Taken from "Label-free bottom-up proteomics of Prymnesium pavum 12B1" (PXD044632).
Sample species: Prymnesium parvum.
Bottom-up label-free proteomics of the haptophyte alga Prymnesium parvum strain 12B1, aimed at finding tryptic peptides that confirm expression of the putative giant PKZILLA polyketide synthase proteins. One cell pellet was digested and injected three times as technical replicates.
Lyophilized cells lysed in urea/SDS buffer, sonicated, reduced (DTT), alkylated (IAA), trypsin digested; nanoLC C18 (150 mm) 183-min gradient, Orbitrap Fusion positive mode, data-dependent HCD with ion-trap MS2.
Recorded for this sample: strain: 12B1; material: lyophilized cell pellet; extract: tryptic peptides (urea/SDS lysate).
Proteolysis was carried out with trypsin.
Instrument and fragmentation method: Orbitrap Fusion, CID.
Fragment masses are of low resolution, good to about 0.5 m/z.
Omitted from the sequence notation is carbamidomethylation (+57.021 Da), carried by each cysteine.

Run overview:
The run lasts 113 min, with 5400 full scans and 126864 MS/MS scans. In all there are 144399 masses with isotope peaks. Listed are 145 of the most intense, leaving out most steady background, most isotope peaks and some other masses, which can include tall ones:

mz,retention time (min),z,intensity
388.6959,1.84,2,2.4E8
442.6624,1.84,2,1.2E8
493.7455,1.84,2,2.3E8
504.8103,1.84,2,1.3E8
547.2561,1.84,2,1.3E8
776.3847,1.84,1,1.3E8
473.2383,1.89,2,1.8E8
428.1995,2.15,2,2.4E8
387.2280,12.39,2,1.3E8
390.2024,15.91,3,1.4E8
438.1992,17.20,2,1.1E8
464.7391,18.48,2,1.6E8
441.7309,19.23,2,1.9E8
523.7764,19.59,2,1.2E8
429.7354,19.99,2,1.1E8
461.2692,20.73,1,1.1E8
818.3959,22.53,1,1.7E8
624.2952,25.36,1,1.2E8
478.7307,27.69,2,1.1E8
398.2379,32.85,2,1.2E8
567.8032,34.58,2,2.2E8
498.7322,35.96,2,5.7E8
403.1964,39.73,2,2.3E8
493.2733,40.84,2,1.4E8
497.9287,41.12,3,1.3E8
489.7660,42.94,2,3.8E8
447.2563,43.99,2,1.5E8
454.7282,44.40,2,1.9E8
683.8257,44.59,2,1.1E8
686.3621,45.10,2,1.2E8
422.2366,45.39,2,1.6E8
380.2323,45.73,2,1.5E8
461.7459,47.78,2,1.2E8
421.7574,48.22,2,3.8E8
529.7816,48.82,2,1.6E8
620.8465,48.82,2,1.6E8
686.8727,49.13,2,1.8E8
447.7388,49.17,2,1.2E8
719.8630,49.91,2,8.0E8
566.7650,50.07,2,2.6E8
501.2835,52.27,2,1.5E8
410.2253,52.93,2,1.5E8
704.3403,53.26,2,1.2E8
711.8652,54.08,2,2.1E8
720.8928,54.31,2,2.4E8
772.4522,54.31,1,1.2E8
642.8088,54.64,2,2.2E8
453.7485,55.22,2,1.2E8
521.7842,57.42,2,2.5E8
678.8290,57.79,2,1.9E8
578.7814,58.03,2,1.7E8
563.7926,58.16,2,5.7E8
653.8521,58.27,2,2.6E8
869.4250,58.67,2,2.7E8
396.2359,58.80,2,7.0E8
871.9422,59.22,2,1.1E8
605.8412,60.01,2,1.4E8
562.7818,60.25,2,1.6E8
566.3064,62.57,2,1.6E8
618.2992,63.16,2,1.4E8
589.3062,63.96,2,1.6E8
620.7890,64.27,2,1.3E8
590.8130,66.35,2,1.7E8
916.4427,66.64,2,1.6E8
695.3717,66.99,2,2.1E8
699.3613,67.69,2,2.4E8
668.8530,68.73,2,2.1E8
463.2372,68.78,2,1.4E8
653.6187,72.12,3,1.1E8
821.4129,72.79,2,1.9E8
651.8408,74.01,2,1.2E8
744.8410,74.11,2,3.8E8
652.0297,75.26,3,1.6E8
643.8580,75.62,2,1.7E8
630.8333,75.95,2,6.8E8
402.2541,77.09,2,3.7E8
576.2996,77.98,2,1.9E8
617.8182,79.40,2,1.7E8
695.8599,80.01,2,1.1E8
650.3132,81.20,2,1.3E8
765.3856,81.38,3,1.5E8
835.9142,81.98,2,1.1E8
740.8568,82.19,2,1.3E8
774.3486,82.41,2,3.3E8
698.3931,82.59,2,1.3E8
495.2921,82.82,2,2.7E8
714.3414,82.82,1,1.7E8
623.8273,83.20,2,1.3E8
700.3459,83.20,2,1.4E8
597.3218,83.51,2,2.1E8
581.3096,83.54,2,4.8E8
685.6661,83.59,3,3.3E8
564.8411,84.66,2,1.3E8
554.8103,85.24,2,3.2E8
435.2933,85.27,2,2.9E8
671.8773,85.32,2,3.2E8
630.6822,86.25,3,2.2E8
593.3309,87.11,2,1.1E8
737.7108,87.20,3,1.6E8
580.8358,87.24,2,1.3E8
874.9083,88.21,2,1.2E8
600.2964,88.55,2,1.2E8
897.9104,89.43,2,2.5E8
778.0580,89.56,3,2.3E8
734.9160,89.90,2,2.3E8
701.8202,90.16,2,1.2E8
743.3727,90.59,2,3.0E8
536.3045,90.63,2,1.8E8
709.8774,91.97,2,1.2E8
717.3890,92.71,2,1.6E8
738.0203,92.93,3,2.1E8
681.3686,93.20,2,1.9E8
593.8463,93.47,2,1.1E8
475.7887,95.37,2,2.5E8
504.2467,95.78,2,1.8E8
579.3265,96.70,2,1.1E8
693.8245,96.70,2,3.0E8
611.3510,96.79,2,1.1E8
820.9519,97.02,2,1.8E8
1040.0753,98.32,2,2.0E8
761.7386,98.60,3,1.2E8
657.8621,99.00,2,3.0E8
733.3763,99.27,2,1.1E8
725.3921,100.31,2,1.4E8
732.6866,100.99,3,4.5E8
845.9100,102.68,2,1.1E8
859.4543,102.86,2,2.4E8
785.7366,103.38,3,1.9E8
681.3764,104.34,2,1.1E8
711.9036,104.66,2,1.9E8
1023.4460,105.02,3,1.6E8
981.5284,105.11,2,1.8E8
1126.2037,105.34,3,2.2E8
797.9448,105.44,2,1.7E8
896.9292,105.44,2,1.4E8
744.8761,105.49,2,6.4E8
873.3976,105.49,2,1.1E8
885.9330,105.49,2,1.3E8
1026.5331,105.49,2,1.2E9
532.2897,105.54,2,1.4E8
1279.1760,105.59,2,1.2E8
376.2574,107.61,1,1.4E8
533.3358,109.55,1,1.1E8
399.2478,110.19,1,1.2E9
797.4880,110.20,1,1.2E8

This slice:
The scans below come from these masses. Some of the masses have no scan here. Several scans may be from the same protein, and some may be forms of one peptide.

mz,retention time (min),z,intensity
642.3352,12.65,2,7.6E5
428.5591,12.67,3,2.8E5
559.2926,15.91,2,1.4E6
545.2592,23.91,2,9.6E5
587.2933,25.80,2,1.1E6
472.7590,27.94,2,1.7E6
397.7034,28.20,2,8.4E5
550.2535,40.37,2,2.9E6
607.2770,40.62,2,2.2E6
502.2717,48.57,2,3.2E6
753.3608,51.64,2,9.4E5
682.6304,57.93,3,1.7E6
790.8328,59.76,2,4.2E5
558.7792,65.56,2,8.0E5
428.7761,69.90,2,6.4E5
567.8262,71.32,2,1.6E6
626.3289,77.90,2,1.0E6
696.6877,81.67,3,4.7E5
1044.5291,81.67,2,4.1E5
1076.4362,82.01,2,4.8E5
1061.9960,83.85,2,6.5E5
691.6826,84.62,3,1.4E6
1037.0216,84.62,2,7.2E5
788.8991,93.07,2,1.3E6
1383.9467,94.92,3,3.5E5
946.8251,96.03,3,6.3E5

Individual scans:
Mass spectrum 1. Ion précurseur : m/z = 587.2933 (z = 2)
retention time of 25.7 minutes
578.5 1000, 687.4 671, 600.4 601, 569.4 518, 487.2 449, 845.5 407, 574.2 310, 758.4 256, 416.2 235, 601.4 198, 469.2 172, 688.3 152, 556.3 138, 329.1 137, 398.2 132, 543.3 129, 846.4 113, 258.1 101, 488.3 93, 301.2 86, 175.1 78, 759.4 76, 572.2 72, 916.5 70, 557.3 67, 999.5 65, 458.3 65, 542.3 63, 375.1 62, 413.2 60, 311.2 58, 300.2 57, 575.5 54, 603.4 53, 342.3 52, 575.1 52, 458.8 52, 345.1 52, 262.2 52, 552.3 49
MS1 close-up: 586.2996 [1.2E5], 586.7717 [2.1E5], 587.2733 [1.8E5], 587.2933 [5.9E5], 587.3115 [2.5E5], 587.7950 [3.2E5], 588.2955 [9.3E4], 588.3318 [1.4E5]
Assigned peaks: y1 175.1, b3 258.1, b4-H2O 311.2, b4 329.1, y3 345.1, y4-H2O or b5-H2O 398.2, b5 or y4 416.2, y10(2+) 458.8, b6-H2O 469.2, b6 487.2, b6+i 488.3, b7-H2O 556.3, b7-H2O+i 557.3, b7 574.2, b7+i 575.1, p-H2O(2+) 578.5, y6 600.4, y6+i 601.4, y7 687.4, y7+i 688.3, y8 758.4, y8+i 759.4, y9 845.5, y9+i 846.4, y10 916.5, b12 999.5
Best match: ADAASASPSAAVR
Certainty: 99%
Protein: Protein ENHANCED DISEASE RESISTANCE 2 C-terminal domain-containing protein (AB1Y20_010815, A0AB34IRU1)

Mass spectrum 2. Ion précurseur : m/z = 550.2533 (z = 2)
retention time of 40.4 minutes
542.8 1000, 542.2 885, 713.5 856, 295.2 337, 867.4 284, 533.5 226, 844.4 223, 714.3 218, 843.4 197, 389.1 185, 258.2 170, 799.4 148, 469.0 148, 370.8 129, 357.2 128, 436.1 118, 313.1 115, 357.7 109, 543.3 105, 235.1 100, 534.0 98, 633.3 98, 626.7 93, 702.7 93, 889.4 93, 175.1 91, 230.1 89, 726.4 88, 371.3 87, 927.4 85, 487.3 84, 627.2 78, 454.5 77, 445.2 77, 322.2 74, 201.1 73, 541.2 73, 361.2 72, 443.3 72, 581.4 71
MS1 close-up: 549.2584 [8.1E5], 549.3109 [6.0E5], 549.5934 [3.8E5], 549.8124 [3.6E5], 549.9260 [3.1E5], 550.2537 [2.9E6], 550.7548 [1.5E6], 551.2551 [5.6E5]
Assigned peaks: none made
Best match: unidentified

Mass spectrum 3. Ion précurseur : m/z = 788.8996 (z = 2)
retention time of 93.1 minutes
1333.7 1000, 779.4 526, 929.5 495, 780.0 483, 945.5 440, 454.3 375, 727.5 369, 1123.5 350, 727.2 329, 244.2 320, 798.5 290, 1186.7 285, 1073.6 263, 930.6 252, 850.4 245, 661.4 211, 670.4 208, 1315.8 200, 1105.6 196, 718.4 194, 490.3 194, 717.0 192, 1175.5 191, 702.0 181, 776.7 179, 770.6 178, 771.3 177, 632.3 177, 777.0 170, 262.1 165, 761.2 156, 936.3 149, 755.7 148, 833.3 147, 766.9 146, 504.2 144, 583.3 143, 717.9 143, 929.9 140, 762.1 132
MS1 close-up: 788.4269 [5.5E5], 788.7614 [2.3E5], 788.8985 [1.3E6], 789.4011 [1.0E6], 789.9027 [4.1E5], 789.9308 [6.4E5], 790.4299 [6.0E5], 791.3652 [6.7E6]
Assigned peaks: y2 244.2, b2 262.1, y4 454.3, b4 504.2, y5 583.3, b5 632.3, y6 670.4, y7 727.5, b6-H2O 761.2, b6 779.4, p-H2O(2+) 780.0, y8 798.5, b7 850.4, y9 945.5, y10 1073.6, b10 1123.5, y11 1186.7, y12 1315.8, b12 1333.7
Best match: NFELQFAGSEPIPK
Certainty: 99%
Protein: Inositol 1,4,5-trisphosphate receptor (AB1Y20_010572, A0AB34IS99)

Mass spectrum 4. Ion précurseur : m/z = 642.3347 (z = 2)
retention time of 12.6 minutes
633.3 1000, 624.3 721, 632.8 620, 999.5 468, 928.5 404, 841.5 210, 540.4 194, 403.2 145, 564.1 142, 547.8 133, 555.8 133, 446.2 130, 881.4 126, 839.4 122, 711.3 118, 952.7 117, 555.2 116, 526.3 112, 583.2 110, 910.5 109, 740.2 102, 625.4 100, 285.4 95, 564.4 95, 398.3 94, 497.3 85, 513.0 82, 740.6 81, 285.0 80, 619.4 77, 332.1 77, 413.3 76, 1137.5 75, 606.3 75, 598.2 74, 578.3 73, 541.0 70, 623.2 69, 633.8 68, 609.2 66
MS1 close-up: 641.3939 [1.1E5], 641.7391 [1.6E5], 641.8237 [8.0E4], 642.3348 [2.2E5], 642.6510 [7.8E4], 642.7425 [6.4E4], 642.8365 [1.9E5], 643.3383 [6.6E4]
Assigned peaks: b3 285.4, y3 332.1, y4 403.2, b6-H2O 526.3, y5 540.4, y11(2+) 564.4, p-H2O(2+) 633.3, y8 841.5, b9 881.4, y9-H2O 910.5, y9 928.5, y10 999.5, b12 1137.5
Best match: GVQASTTVHAGQK
Certainty: 99%
Protein: Inositol 1,4,5-trisphosphate receptor (AB1Y20_010572, A0AB34IS99)

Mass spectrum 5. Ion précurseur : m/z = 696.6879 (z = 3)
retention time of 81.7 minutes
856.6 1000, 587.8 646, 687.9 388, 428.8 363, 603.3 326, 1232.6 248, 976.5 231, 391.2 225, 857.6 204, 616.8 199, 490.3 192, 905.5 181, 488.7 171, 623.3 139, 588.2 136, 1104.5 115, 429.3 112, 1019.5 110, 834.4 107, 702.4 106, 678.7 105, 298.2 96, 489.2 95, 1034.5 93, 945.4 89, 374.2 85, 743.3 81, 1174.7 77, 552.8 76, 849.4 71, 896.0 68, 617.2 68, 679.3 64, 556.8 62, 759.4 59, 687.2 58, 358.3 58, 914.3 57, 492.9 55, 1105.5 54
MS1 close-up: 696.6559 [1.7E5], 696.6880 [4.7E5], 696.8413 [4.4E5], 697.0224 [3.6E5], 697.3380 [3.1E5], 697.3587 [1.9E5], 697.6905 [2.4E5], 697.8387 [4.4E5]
Assigned peaks: b3 298.2, y3-NH3 374.2, y3 391.2, y8(2+) 428.8, b9(2+) 488.7, y4 490.3, y9(2+) 492.9, b10(2+) 552.8, y10(2+) 556.8, y5 603.3, b11(2+) 616.8, y6 702.4, b14(2+) 743.3, y7 759.4, b7 834.4, b16(2+) 849.4, y8 856.6, y8+i 857.6, y16(2+) 896.0, b8 905.5, y17(2+) 945.4, b9 976.5, b10 1104.5, b10+i 1105.5, b11 1232.6
Best match: VVVYDEEAAQQPGVLVSER
Certainty: 99%
Protein: Peptidase M41 domain-containing protein (AB1Y20_012196, A0AB34IQK0)

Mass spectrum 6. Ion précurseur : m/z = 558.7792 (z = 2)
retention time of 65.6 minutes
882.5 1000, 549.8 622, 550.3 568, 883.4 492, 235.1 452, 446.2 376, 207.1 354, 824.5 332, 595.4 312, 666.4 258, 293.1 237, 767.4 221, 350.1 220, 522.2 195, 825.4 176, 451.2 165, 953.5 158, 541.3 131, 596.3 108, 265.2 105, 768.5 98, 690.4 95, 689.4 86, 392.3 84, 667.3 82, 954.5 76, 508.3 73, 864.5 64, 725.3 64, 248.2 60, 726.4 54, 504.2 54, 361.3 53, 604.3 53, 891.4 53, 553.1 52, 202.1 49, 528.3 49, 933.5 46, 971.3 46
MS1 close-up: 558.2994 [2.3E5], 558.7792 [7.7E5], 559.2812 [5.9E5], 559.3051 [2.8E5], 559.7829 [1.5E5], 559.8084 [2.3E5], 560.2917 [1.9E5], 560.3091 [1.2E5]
Assigned peaks: a2 207.1, b2 235.1, y2 248.2, b3 350.1, y3 361.3, b4 451.2, b5-H2O 504.2, y4 508.3, b5 522.2, p-H2O(2+) 549.8, y5 595.4, y5+i 596.3, y6 666.4, y6+i 667.3, y7 767.4, y7+i 768.5, y8-H2O 864.5, y8 882.5, y8+i 883.4, y9 953.5, y9+i 954.5
Best match: YADTASFLTK
Certainty: 99%
Protein: BRO1 domain-containing protein (AB1Y20_007995, A0AB34IT43)

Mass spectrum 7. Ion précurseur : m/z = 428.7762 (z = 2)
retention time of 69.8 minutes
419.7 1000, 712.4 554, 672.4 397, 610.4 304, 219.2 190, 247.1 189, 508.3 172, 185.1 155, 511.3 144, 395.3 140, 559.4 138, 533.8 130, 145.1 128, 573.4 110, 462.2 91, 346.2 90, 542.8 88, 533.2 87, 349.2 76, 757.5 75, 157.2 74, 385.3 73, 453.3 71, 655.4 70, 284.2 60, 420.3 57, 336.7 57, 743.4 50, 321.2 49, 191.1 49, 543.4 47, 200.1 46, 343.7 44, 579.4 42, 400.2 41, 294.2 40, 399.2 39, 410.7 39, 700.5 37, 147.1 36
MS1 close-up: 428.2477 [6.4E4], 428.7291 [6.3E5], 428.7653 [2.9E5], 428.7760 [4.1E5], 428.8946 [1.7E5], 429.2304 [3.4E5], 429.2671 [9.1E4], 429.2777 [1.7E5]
Assigned peaks: y1 147.1, a2 157.2, b2 185.1, y6(2+) 336.7, b4 399.2, p-H2O(2+) 419.7, y5 559.4, y6-NH3 655.4, y6 672.4, y7 743.4
Best match: LAITLPTK
Certainty: 98%
Protein: CHORD domain-containing protein (AB1Y20_005376, A0AB34J6B5)

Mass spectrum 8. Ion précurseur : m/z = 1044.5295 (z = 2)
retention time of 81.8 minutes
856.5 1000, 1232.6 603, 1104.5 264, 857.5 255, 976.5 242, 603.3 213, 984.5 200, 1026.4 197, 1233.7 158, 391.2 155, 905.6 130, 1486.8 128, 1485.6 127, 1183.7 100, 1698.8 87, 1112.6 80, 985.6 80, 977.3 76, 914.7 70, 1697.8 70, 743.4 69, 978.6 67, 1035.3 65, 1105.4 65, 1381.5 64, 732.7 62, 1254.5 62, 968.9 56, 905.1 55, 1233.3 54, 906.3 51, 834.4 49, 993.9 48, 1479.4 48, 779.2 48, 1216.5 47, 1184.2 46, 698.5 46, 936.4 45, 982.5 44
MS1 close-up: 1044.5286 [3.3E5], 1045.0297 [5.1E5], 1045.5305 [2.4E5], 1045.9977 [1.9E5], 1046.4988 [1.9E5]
Same neutral mass as scan 5, in a different charge state and at about the same time. The peaks in common include scan 5's b7, b8, b9, b10, b11, y3, y5 and y8.
Assigned peaks: y3 391.2, y5 603.3, b7 834.4, y8 856.5, y8+i 857.5, b8 905.6, b9 976.5, b9+i 977.3, y9 984.5, y9+i 985.6, b10 1104.5, b10+i 1105.4, y10 1112.6, y11 1183.7, b11 1232.6, b14 1485.6, b16 1697.8, b16+i 1698.8
Best match: VVVYDEEAAQQPGVLVSER
Certainty: 90%
Protein: Peptidase M41 domain-containing protein (AB1Y20_012196, A0AB34IQK0)

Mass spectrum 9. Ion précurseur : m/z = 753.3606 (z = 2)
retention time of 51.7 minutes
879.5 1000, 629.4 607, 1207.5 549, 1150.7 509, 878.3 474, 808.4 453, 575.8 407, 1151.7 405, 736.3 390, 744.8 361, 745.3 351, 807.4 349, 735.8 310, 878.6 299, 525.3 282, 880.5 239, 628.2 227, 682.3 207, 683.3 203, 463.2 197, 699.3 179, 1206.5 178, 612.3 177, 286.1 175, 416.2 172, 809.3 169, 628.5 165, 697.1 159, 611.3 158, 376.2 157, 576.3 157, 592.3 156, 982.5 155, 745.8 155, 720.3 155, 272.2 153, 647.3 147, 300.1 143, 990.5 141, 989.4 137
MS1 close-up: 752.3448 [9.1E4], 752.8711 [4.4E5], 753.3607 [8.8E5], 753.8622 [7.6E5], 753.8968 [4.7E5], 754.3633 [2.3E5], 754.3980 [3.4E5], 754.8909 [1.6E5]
Assigned peaks: a2 272.2, b2 300.1, y3 376.2, y4 463.2, b5-NH3 611.3, b5 628.2, b6-NH3 682.3, y12(2+) 697.1, b6 699.3, y6 720.3, p-NH3(2+) 745.3, y7 807.4, y8 878.3, y11 1206.5
Best match: IWDNVASEQSTQK
Certainty: 99%
Protein: Inositol 1,4,5-trisphosphate receptor (AB1Y20_010572, A0AB34IS99)

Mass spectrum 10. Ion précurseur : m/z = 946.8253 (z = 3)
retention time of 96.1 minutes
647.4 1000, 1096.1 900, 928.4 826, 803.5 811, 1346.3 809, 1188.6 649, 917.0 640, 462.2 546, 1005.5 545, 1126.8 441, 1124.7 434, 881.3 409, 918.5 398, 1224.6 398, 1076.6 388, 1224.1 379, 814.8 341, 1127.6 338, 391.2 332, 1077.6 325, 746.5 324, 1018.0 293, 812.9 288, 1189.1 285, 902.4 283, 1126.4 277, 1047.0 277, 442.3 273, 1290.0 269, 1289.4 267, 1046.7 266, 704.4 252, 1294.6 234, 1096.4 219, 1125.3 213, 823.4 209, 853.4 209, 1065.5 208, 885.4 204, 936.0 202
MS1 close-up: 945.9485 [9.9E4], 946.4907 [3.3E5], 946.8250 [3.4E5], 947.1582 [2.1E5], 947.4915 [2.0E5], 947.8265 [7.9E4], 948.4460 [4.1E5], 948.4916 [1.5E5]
Assigned peaks: y3 391.2, y4 462.2, y6 647.4, y7 746.5, y8 803.5, b8 823.4, b18(2+) 881.3, b19(2+) 917.0, y9 918.5, y10 1005.5, b21(2+) 1018.0, b22(2+) 1047.0, y11 1076.6, y11+i 1077.6, b23(2+) 1096.1, b24(2+) 1124.7, b11 1126.8, b25(2+) 1188.6, b26(2+) 1224.6, b27(2+) 1290.0, b28(2+) 1346.3
Best match: IGITLTSHSSEPPAVTAVASDGVGQAMLK with an M+1 precursor
Certainty: 99%
Protein: BRO1 domain-containing protein (AB1Y20_007995, A0AB34IT43)

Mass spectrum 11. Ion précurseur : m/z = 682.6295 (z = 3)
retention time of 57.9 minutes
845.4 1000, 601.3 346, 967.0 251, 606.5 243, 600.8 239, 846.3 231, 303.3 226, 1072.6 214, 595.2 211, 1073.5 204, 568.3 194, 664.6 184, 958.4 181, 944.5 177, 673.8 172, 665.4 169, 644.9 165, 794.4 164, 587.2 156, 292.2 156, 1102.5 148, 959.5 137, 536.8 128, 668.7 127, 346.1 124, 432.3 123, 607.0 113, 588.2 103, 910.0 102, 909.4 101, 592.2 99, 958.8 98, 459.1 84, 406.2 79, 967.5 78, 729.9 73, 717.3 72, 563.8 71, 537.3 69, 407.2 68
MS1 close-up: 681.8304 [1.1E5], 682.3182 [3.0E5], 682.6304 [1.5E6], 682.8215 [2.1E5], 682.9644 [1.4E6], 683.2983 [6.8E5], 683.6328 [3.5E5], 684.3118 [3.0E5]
Assigned peaks: y3 303.3, y4 432.3, b4 459.1, y9(2+) 536.8, y5 595.2, b11-H2O(2+) 673.8, b6 717.3, y12(2+) 729.9, y13(2+) 794.4, y7 845.4, y15(2+) 909.4, y8 944.5, y16(2+) 967.0, y9 1072.6, b9 1102.5
Best match: [+42.0106]-ADDDEEEKKVYSYEGAR
Certainty: 99%
Protein: Uncharacterized protein (AB1Y20_018008, A0AB34JPP1)

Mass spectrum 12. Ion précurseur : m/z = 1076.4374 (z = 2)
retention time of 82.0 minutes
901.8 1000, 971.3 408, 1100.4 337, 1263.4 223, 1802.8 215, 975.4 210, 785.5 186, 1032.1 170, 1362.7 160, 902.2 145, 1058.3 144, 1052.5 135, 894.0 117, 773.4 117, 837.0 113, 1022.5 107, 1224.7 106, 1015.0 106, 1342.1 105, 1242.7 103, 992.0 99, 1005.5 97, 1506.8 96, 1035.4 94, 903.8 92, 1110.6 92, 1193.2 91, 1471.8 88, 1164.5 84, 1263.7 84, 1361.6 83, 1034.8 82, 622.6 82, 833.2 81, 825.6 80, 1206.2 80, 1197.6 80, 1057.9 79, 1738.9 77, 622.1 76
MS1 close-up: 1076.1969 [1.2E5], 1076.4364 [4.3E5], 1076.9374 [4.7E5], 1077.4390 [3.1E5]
Assigned peaks: y5 622.1, b7-NH3 773.4, y6 785.5, y15(2+) 901.8, y8 971.3, y16(2+) 975.4, y17-H2O(2+) 1032.1, b9-NH3 1035.4, b9 1052.5, y9 1100.4, b10-NH3 1164.5, y10 1263.4, y11 1362.7, y15 1802.8
Best match: AMFPNNDVYEGEYCEGTR
Certainty: 90%
Protein: Uncharacterized protein (AB1Y20_018008, A0AB34JPP1)

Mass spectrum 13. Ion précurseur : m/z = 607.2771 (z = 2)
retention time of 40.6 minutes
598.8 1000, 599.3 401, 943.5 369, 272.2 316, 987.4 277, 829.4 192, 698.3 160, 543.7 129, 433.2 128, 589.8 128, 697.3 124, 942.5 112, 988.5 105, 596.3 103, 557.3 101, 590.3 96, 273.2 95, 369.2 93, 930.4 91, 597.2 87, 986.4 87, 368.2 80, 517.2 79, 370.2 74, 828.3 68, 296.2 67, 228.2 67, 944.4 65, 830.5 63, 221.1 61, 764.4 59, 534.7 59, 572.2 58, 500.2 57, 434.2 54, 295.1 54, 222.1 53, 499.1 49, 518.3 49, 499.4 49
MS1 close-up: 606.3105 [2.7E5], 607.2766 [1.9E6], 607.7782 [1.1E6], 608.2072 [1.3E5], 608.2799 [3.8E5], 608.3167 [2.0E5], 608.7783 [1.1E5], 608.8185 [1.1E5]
Assigned peaks: b3 228.2, b5-H2O 368.2, y5 433.2, b6-H2O 499.1, b6-NH3 500.2, b6 517.2, y11(2+) 543.7, a7 590.3, y6 596.3, y7 697.3, y8 828.3, y10 986.4
Best match: AGVGTMTYGDGGK
Certainty: 99%
Protein: Uncharacterized protein (AB1Y20_018008, A0AB34JPP1)

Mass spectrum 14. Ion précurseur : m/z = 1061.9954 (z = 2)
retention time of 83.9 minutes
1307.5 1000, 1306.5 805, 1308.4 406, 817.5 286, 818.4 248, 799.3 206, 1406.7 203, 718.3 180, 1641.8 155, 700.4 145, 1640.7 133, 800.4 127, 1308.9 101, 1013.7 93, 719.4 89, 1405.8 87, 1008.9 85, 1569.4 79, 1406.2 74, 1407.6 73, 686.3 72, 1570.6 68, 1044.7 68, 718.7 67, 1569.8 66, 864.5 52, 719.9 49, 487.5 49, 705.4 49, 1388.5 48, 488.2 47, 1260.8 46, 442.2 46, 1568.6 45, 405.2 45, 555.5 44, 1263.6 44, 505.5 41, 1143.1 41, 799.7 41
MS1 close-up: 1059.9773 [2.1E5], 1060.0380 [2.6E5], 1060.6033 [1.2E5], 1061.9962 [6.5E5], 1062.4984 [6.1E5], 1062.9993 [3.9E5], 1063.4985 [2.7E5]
Assigned peaks: b6 555.5, b7-H2O 700.4, b7 718.3, b8-H2O 799.3, b8 817.5, y8 864.5, y12 1306.5, y13-NH3 1388.5, y13 1405.8, y14 1568.6
Best match: VLTAVAYVPSEEGGADEEMR
Certainty: 60%
Protein: Inositol 1,4,5-trisphosphate receptor (AB1Y20_010572, A0AB34IS99), if the peptide is right

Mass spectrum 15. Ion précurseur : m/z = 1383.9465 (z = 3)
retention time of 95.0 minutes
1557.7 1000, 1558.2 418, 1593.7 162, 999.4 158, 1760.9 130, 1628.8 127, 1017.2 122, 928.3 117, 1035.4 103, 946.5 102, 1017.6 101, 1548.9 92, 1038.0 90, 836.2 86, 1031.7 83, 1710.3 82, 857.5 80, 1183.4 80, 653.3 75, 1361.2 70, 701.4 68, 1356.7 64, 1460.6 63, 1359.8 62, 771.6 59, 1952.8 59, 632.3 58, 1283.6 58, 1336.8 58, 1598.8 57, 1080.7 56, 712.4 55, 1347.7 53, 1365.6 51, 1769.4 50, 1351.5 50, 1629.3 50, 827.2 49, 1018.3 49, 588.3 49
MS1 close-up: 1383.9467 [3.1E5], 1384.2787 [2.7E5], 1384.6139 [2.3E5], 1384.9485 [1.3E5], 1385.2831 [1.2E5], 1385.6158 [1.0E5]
Assigned peaks: b7-H2O 712.4, b9-H2O 946.5, b10-H2O 1017.2, b10 1035.4, y10 1183.4, y26(2+) 1460.6, y28-H2O(2+) 1548.9, y28(2+) 1557.7, y29(2+) 1593.7, y30(2+) 1628.8, y31(2+) 1710.3, y32(2+) 1760.9
Best match: SGYGTYTYAAPPPADEDAEEEEQKPVAVYEGTWVDGEK with an M+1 precursor
Certainty: 60%
Protein: Uncharacterized protein (AB1Y20_018008, A0AB34JPP1), if the peptide is right

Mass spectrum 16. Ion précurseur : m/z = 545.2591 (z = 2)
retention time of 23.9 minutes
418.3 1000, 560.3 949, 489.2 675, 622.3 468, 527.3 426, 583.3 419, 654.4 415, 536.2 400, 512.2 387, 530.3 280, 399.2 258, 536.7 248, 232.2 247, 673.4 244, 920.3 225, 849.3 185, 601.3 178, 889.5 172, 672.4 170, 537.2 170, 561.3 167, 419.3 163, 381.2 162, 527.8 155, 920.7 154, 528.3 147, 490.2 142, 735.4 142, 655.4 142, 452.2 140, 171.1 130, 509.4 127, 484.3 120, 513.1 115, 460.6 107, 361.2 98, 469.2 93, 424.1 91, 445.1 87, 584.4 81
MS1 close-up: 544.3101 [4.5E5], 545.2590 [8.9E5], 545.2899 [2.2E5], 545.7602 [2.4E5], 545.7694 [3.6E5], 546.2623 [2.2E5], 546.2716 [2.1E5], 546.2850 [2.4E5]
Assigned peaks: y2 232.2, y3 361.2, b4-H2O 399.2, y4 418.3, y4+i 419.3, y5 489.2, y5+i 490.2, b5-H2O 512.2, b5-H2O+i 513.1, b5 530.3, p-H2O(2+) 536.2, y6 560.3, y6+i 561.3, b6-H2O 583.3, b6-H2O+i 584.4, b6 601.3, b7-H2O 654.4, b7 672.4, y7 673.4, y9 889.5
Best match: EASEIAAGEGR
Certainty: 99%
Protein: Inositol 1,4,5-trisphosphate receptor (AB1Y20_010572, A0AB34IS99)

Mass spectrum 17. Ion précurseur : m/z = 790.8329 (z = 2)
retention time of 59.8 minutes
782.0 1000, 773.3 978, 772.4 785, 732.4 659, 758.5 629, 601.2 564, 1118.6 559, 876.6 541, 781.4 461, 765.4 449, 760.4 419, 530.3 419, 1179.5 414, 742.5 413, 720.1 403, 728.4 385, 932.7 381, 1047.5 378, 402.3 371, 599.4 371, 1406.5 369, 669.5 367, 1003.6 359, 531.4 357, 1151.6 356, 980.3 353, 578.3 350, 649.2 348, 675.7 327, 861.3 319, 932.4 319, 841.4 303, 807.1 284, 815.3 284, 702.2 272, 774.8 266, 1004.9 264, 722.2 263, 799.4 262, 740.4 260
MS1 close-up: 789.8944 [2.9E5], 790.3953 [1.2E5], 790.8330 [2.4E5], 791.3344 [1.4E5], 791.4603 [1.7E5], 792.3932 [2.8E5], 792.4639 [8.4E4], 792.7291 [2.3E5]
Assigned peaks: y3 402.3, y4 530.3, y5 601.2, b6 649.2, b7-H2O 702.2, b7 720.1, y6 732.4, p-H2O(2+) 782.0, y7 861.3, y8 932.7, b9 980.3, y9 1047.5, y10 1118.6, b11 1179.5, b13 1406.5
Best match: SEDMADAEMAQQVR
Certainty: 99%
Protein: EXPERA domain-containing protein (AB1Y20_021354, A0AB34JIG3)

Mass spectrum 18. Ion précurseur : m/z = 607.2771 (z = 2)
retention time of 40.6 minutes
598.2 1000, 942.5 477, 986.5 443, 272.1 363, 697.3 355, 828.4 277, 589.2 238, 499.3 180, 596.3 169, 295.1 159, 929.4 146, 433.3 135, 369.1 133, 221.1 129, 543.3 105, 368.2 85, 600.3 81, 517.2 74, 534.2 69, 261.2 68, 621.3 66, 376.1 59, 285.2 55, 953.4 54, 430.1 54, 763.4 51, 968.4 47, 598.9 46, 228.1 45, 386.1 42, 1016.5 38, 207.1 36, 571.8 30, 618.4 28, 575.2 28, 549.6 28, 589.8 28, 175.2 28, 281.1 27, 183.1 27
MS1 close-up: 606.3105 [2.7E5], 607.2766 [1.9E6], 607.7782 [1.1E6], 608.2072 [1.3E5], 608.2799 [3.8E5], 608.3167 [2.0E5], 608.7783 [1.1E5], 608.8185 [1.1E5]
The same precursor as scan 13 and at about the same time. Shared peaks include that scan's b3, b6, y5, y6, y7, y8, y10 and y11(2+).
Assigned peaks: b3 228.1, y3 261.2, b4 285.2, b5-H2O 368.2, y4 376.1, b5 386.1, y5 433.3, b6-H2O 499.3, b6 517.2, y11(2+) 543.3, y12(2+) 571.8, y6 596.3, p-H2O(2+) 598.2, b7-H2O 600.3, b7 618.4, y7 697.3, b8-H2O 763.4, y8 828.4, y9 929.4, b10 953.4, y10-H2O 968.4, y10 986.5
Best match: AGVGTMTYGDGGK
Certainty: 99%
Protein: Uncharacterized protein (AB1Y20_018008, A0AB34JPP1)

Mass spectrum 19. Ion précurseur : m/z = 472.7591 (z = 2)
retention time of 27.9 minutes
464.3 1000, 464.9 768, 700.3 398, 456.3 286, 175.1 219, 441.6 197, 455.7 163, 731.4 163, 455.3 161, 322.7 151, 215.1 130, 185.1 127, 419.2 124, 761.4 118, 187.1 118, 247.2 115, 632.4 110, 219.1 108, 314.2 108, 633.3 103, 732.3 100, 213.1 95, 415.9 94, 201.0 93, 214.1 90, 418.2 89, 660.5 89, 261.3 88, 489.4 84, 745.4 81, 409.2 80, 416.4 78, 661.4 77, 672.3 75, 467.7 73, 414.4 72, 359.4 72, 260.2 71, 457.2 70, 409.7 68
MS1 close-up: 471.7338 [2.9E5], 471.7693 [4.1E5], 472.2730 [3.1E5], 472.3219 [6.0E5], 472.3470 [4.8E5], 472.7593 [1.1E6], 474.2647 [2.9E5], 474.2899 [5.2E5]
Assigned peaks: y1 175.1, y3 359.4, y6 660.5, y7 731.4, y7+i 732.3
Best match: AAAATAEALR
Certainty: 50%
Other candidates: IASPSAAATR (15%); LVAENDKR (5%)
Another sequence also explains some of the peaks.
Protein: Uncharacterized protein (AB1Y20_005409, A0AB34J5W7), if the peptide is right

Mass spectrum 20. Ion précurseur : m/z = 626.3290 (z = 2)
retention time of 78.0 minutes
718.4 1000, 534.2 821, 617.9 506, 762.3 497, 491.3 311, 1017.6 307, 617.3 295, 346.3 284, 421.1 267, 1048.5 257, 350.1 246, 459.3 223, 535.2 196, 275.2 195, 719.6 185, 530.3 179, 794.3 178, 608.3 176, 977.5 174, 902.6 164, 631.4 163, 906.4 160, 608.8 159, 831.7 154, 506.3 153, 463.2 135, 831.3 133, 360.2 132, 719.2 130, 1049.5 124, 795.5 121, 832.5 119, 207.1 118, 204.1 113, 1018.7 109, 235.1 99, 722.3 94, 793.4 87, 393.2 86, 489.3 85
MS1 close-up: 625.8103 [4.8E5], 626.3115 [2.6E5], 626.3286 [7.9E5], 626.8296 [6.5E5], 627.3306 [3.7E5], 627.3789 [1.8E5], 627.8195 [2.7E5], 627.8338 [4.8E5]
Assigned peaks: y2 204.1, a2 207.1, b2 235.1, y3 275.2, y4 346.3, b3 350.1, a4 393.2, b4 421.1, y5 459.3, a5 506.3, y6 530.3, b5 534.2, b5+i 535.2, p-H2O(2+) 617.3, y7 631.4, y8 718.4, b7 722.3, b8 793.4, y10 902.6, b9 906.4, b10 977.5, y11 1017.6, y11+i 1018.7, b11 1048.5, b11+i 1049.5
Best match: AYDAISTALAAGK
Certainty: 99%
Protein: Peptidase M41 domain-containing protein (AB1Y20_012196, A0AB34IQK0)

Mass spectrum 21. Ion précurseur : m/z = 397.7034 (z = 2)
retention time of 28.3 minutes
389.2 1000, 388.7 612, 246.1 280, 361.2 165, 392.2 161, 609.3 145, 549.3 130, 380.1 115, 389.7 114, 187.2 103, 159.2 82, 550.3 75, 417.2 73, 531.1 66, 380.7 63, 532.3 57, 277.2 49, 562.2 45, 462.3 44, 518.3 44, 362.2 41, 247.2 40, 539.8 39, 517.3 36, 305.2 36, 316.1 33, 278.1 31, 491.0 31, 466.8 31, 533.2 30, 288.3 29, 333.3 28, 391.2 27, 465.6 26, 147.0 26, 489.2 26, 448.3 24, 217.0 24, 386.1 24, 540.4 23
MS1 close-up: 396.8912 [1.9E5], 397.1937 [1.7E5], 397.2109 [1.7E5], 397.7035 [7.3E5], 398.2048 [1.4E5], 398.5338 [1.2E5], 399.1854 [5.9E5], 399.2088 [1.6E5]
Assigned peaks: y1 147.0, y2 246.1, b3-NH3 316.1, b3 333.3, y3 361.2, y3+i 362.2, p-H2O(2+) 389.2, b4-NH3 417.2, y4 462.3, b5-H2O 531.1, b5 549.3, y5 609.3
Best match: QGFTDVK
Certainty: 99%
Protein: Inositol 1,4,5-trisphosphate receptor (AB1Y20_010572, A0AB34IS99)

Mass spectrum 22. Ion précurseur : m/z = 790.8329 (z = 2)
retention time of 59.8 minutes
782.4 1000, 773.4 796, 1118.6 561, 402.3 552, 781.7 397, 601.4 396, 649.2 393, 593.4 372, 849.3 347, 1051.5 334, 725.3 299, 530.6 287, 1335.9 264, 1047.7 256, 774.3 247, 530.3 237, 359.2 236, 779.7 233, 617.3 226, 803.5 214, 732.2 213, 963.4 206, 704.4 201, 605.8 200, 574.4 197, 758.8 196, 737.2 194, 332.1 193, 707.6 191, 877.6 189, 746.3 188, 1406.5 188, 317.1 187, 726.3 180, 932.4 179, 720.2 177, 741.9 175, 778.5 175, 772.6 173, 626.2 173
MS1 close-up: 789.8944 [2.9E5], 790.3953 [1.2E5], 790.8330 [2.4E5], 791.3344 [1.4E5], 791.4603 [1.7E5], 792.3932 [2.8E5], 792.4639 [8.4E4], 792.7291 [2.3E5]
Same precursor as scan 17 and at about the same time. Shared peaks include scan 17's b7, b13, y3, y4, y5, y8, y9 and y10.
Assigned peaks: b3 332.1, y3 402.3, y4 530.3, y5 601.4, b6 649.2, b7 720.2, p-H2O(2+) 781.7, b8 849.3, y8 932.4, y9 1047.7, b10 1051.5, y10 1118.6, b13 1406.5
Best match: SEDMADAEMAQQVR
Certainty: 99%
Protein: EXPERA domain-containing protein (AB1Y20_021354, A0AB34JIG3)

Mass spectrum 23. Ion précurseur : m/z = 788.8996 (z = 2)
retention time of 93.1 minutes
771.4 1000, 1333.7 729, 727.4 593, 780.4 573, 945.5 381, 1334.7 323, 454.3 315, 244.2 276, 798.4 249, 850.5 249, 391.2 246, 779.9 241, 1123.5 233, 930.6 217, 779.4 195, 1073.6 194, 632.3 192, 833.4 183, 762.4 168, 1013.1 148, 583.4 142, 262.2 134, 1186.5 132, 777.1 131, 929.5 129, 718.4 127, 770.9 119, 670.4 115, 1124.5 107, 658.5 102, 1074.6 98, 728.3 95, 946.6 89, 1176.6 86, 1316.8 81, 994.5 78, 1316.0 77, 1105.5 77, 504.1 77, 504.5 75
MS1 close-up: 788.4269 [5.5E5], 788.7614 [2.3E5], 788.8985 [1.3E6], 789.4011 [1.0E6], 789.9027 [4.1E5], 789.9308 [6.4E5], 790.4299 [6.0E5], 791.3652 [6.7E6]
The same precursor as scan 3 and at about the same time. Shared peaks include scan 3's y4, y5, y6, y7, y8, y9, y10 and y11.
Assigned peaks: y2 244.2, b2 262.2, b3 391.2, y4 454.3, b4 504.1, y5 583.4, b5 632.3, y12(2+) 658.5, y6 670.4, y7 727.4, y7+i 728.3, b6-NH3 762.4, b6 779.4, p-H2O(2+) 779.9, y8 798.4, b7-NH3 833.4, b7 850.5, y9 945.5, y9+i 946.6, b9 994.5, y10 1073.6, y10+i 1074.6, b10-H2O 1105.5, b10 1123.5, b10+i 1124.5, y11 1186.5, b12 1333.7, b12+i 1334.7
Best match: NFELQFAGSEPIPK
Certainty: 99%
Protein: Inositol 1,4,5-trisphosphate receptor (AB1Y20_010572, A0AB34IS99)

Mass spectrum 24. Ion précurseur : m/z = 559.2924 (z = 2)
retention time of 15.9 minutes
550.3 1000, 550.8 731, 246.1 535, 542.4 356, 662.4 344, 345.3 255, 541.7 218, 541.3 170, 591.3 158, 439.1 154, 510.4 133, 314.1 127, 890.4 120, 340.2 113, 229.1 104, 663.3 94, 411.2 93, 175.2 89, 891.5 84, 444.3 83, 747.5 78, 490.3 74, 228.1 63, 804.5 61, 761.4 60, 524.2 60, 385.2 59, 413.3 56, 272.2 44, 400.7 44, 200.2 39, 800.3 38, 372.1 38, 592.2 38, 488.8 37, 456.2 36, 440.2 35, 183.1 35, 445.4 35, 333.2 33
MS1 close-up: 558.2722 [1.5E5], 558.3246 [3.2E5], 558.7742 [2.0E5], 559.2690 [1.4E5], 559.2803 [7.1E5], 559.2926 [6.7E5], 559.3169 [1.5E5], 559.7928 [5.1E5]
Assigned peaks: a2 200.2, b2 228.1, b3-NH3 340.2, b4-NH3 439.1, b4-NH3+i 440.2, b4 456.2, y4 490.3, p-H2O(2+) 550.3, y5 591.3, y5+i 592.2, y6 662.4, y6+i 663.3, y7 761.4, y8 890.4, y8+i 891.5
Best match: QVEVATNTQK
Certainty: 99%
Protein: Inositol 1,4,5-trisphosphate receptor (AB1Y20_010572, A0AB34IS99)

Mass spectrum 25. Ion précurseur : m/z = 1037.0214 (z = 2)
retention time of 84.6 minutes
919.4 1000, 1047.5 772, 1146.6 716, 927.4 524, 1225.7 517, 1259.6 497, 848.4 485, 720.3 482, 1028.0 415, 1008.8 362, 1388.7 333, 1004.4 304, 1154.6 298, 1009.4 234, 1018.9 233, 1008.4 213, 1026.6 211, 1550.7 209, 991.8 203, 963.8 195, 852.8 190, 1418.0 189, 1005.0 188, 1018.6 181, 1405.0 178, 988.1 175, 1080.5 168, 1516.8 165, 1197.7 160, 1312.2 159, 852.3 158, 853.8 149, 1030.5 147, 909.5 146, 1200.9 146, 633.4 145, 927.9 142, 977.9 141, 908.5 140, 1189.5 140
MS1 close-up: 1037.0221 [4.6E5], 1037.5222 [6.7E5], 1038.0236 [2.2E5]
Assigned peaks: y5 633.4, y6 720.3, y7 848.4, b8-H2O 909.5, y8 919.4, b8 927.4, b9-NH3 1009.4, b9 1026.6, p-H2O(2+) 1028.0, y9-NH3 1030.5, y9 1047.5, y10 1146.6, b10 1154.6, b11 1225.7, y11 1259.6, y12 1388.7, y13 1516.8, b14-H2O 1550.7
Best match: TVENLQELVQAQSQTQEK
Certainty: 99%
Protein: Inositol 1,4,5-trisphosphate receptor (AB1Y20_010572, A0AB34IS99)

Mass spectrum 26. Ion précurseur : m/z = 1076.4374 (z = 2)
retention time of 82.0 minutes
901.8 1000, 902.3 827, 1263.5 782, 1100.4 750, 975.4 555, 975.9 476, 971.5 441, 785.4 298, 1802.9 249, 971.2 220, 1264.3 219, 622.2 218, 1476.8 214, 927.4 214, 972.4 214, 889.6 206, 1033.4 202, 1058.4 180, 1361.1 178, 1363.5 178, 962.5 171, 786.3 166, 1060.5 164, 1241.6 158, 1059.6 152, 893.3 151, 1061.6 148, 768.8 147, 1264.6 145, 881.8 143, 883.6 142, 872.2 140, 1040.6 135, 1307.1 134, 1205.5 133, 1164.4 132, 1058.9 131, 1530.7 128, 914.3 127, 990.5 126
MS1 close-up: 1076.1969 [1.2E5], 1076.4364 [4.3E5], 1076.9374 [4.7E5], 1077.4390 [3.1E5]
Same precursor as scan 12 and at about the same time. The peaks in common include that scan's y5, y6, y8, y9, y10, y15, y15(2+) and y16(2+).
Assigned peaks: y5 622.2, y6 785.4, y6+i 786.3, b8-NH3 872.2, b8 889.6, y15(2+) 901.8, y7 914.3, y8 971.5, y8+i 972.4, y16(2+) 975.4, y9 1100.4, b10-NH3 1164.4, y10 1263.5, b13 1530.7, y15 1802.9
Best match: AMFPNNDVYEGEYCEGTR
Certainty: 99%
Protein: Uncharacterized protein (AB1Y20_018008, A0AB34JPP1)

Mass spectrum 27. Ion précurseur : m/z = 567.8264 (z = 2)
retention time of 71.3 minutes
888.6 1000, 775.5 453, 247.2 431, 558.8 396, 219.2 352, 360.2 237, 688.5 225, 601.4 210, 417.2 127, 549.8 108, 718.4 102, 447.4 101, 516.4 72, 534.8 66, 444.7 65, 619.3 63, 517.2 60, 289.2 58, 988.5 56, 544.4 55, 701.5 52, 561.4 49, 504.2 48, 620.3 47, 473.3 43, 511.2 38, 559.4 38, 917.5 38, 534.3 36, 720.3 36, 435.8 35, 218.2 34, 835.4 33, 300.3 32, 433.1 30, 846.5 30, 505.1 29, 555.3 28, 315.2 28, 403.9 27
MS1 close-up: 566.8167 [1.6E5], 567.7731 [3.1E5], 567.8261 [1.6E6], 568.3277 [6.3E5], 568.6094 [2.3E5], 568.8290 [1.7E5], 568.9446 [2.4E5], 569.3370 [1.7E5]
Assigned peaks: y2 218.2, a2 219.2, b2 247.2, y3 289.2, y4 or b3 360.2, b4 447.4, y5 473.3, b5-H2O 516.4, b5 534.3, y6 544.4, p-H2O(2+) 558.8, y7 601.4, y8 688.5, y9 775.5, b9 846.5, y10 888.6, b10 917.5, b11 988.5
Best match: FVLSSGAIAAAK
Certainty: 99%
Protein: Uncharacterized protein (AB1Y20_018008, A0AB34JPP1)

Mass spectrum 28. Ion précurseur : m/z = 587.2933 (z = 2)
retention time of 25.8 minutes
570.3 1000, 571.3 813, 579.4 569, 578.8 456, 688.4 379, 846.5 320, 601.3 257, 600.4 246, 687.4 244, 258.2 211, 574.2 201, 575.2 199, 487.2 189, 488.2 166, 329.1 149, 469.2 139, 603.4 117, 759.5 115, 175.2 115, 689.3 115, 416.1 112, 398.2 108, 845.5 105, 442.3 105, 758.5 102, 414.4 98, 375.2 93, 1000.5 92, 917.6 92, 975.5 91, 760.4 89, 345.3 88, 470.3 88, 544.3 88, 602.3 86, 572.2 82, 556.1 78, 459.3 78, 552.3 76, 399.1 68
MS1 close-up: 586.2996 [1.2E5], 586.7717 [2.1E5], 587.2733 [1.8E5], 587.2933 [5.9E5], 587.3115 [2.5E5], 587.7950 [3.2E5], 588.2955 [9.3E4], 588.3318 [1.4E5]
Same precursor as scan 1 and at about the same time. Shared peaks include scan 1's b6, b7, y1, y3, y6, y7, y8 and y9.
Assigned peaks: y1 175.2, b3 258.2, b4 329.1, y3 345.3, b5-H2O 398.2, y9-H2O(2+) 414.4, b5 or y4 416.1, b6-H2O 469.2, b6 487.2, b7-H2O 556.1, b7 574.2, p-H2O(2+) 578.8, y6 600.4, y7 687.4, y8 758.5, y9 845.5
Best match: ADAASASPSAAVR
Certainty: 99%
Protein: Protein ENHANCED DISEASE RESISTANCE 2 C-terminal domain-containing protein (AB1Y20_010815, A0AB34IRU1)

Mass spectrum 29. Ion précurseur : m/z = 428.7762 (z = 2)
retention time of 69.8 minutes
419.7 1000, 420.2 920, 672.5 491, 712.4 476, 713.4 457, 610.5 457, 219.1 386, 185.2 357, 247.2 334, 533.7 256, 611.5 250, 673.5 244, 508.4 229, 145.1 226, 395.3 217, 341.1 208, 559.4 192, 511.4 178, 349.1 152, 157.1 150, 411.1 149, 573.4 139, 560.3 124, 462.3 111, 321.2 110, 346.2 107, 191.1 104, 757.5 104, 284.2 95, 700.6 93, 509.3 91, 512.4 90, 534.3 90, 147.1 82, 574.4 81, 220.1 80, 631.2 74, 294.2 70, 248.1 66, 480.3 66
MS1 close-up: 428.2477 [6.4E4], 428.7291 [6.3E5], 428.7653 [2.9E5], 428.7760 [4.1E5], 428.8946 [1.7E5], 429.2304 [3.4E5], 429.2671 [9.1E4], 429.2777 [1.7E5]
Same precursor as scan 7 and at about the same time. Shared peaks include scan 7's b2, y1, y5 and y6.
Assigned peaks: y1 147.1, a2 157.1, b2 185.2, p-H2O(2+) 419.7, y5 559.4, y6 672.5, y6+i 673.5
Best match: LAITLPTK
Certainty: 95%
Protein: CHORD domain-containing protein (AB1Y20_005376, A0AB34J6B5)

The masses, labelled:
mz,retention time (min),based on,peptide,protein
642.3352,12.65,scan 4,GVQASTTVHAGQK,"Inositol 1,4,5-trisphosphate receptor (A0AB34IS99)"
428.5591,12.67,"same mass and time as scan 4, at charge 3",GVQASTTVHAGQK,"Inositol 1,4,5-trisphosphate receptor (A0AB34IS99)"
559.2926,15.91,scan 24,QVEVATNTQK,"Inositol 1,4,5-trisphosphate receptor (A0AB34IS99)"
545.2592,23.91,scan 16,EASEIAAGEGR,"Inositol 1,4,5-trisphosphate receptor (A0AB34IS99)"
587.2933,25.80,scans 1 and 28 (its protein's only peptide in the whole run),ADAASASPSAAVR,Protein ENHANCED DISEASE RESISTANCE 2 C-terminal domain-containing protein (A0AB34IRU1) (rests on one peptide)
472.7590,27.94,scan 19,AAAATAEALR (only a guess),"Uncharacterized protein (A0AB34J5W7), if the peptide is right"
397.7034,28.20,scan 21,QGFTDVK,"Inositol 1,4,5-trisphosphate receptor (A0AB34IS99)"
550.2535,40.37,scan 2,unknown,-
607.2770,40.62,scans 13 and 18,AGVGTMTYGDGGK,Uncharacterized protein (A0AB34JPP1)
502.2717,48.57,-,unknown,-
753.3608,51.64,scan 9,IWDNVASEQSTQK,"Inositol 1,4,5-trisphosphate receptor (A0AB34IS99)"
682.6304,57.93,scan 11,[+42.0106]-ADDDEEEKKVYSYEGAR,Uncharacterized protein (A0AB34JPP1)
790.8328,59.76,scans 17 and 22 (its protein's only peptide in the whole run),SEDMADAEMAQQVR,EXPERA domain-containing protein (A0AB34JIG3) (rests on one peptide)
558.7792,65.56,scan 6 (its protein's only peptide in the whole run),YADTASFLTK,BRO1 domain-containing protein (A0AB34IT43) (rests on one peptide)
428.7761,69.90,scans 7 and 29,LAITLPTK,CHORD domain-containing protein (A0AB34J6B5)
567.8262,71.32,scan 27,FVLSSGAIAAAK,Uncharacterized protein (A0AB34JPP1)
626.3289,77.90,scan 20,AYDAISTALAAGK,Peptidase M41 domain-containing protein (A0AB34IQK0)
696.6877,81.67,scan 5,VVVYDEEAAQQPGVLVSER,Peptidase M41 domain-containing protein (A0AB34IQK0)
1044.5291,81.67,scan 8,VVVYDEEAAQQPGVLVSER,Peptidase M41 domain-containing protein (A0AB34IQK0)
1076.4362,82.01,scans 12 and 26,AMFPNNDVYEGEYCEGTR,Uncharacterized protein (A0AB34JPP1)
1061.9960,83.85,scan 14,VLTAVAYVPSEEGGADEEMR (uncertain),"Inositol 1,4,5-trisphosphate receptor (A0AB34IS99), if the peptide is right"
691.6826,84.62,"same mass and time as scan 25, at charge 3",TVENLQELVQAQSQTQEK,"Inositol 1,4,5-trisphosphate receptor (A0AB34IS99)"
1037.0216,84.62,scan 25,TVENLQELVQAQSQTQEK,"Inositol 1,4,5-trisphosphate receptor (A0AB34IS99)"
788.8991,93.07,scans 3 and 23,NFELQFAGSEPIPK,"Inositol 1,4,5-trisphosphate receptor (A0AB34IS99)"
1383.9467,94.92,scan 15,SGYGTYTYAAPPPADEDAEEEEQKPVAVYEGTWVDGEK with an M+1 precursor (uncertain),"Uncharacterized protein (A0AB34JPP1), if the peptide is right"
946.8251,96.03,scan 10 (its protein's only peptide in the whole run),IGITLTSHSSEPPAVTAVASDGVGQAMLK with an M+1 precursor,BRO1 domain-containing protein (A0AB34IT43) (rests on one peptide)

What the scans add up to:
- Scans 3, 4, 9, 16, 21, 23, 24 and 25: 7 peptides of Inositol 1,4,5-trisphosphate receptor (AB1Y20_010572, A0AB34IS99). These scans cover residues 119-129, 438-451, 790-802, 1235-1247, 2106-2112 and 2674-2701 of its 2751 residues. Scan 14 may belong here too.
- Scans 5, 8 and 20: 2 peptides of Peptidase M41 domain-containing protein (AB1Y20_012196, A0AB34IQK0). These scans cover residues 235-253 and 323-335 of its 386 residues.
- Scans 6 and 10: 2 peptides of BRO1 domain-containing protein (AB1Y20_007995, A0AB34IT43). These scans cover residues 29-38 and 393-421 of its 542 residues.
- Scans 11, 12, 13, 18, 26 and 27: 4 peptides of Uncharacterized protein (AB1Y20_018008, A0AB34JPP1). These scans cover residues 2-18, 51-68, 107-119 and 208-219 of its 345 residues. Scan 15 may belong here too.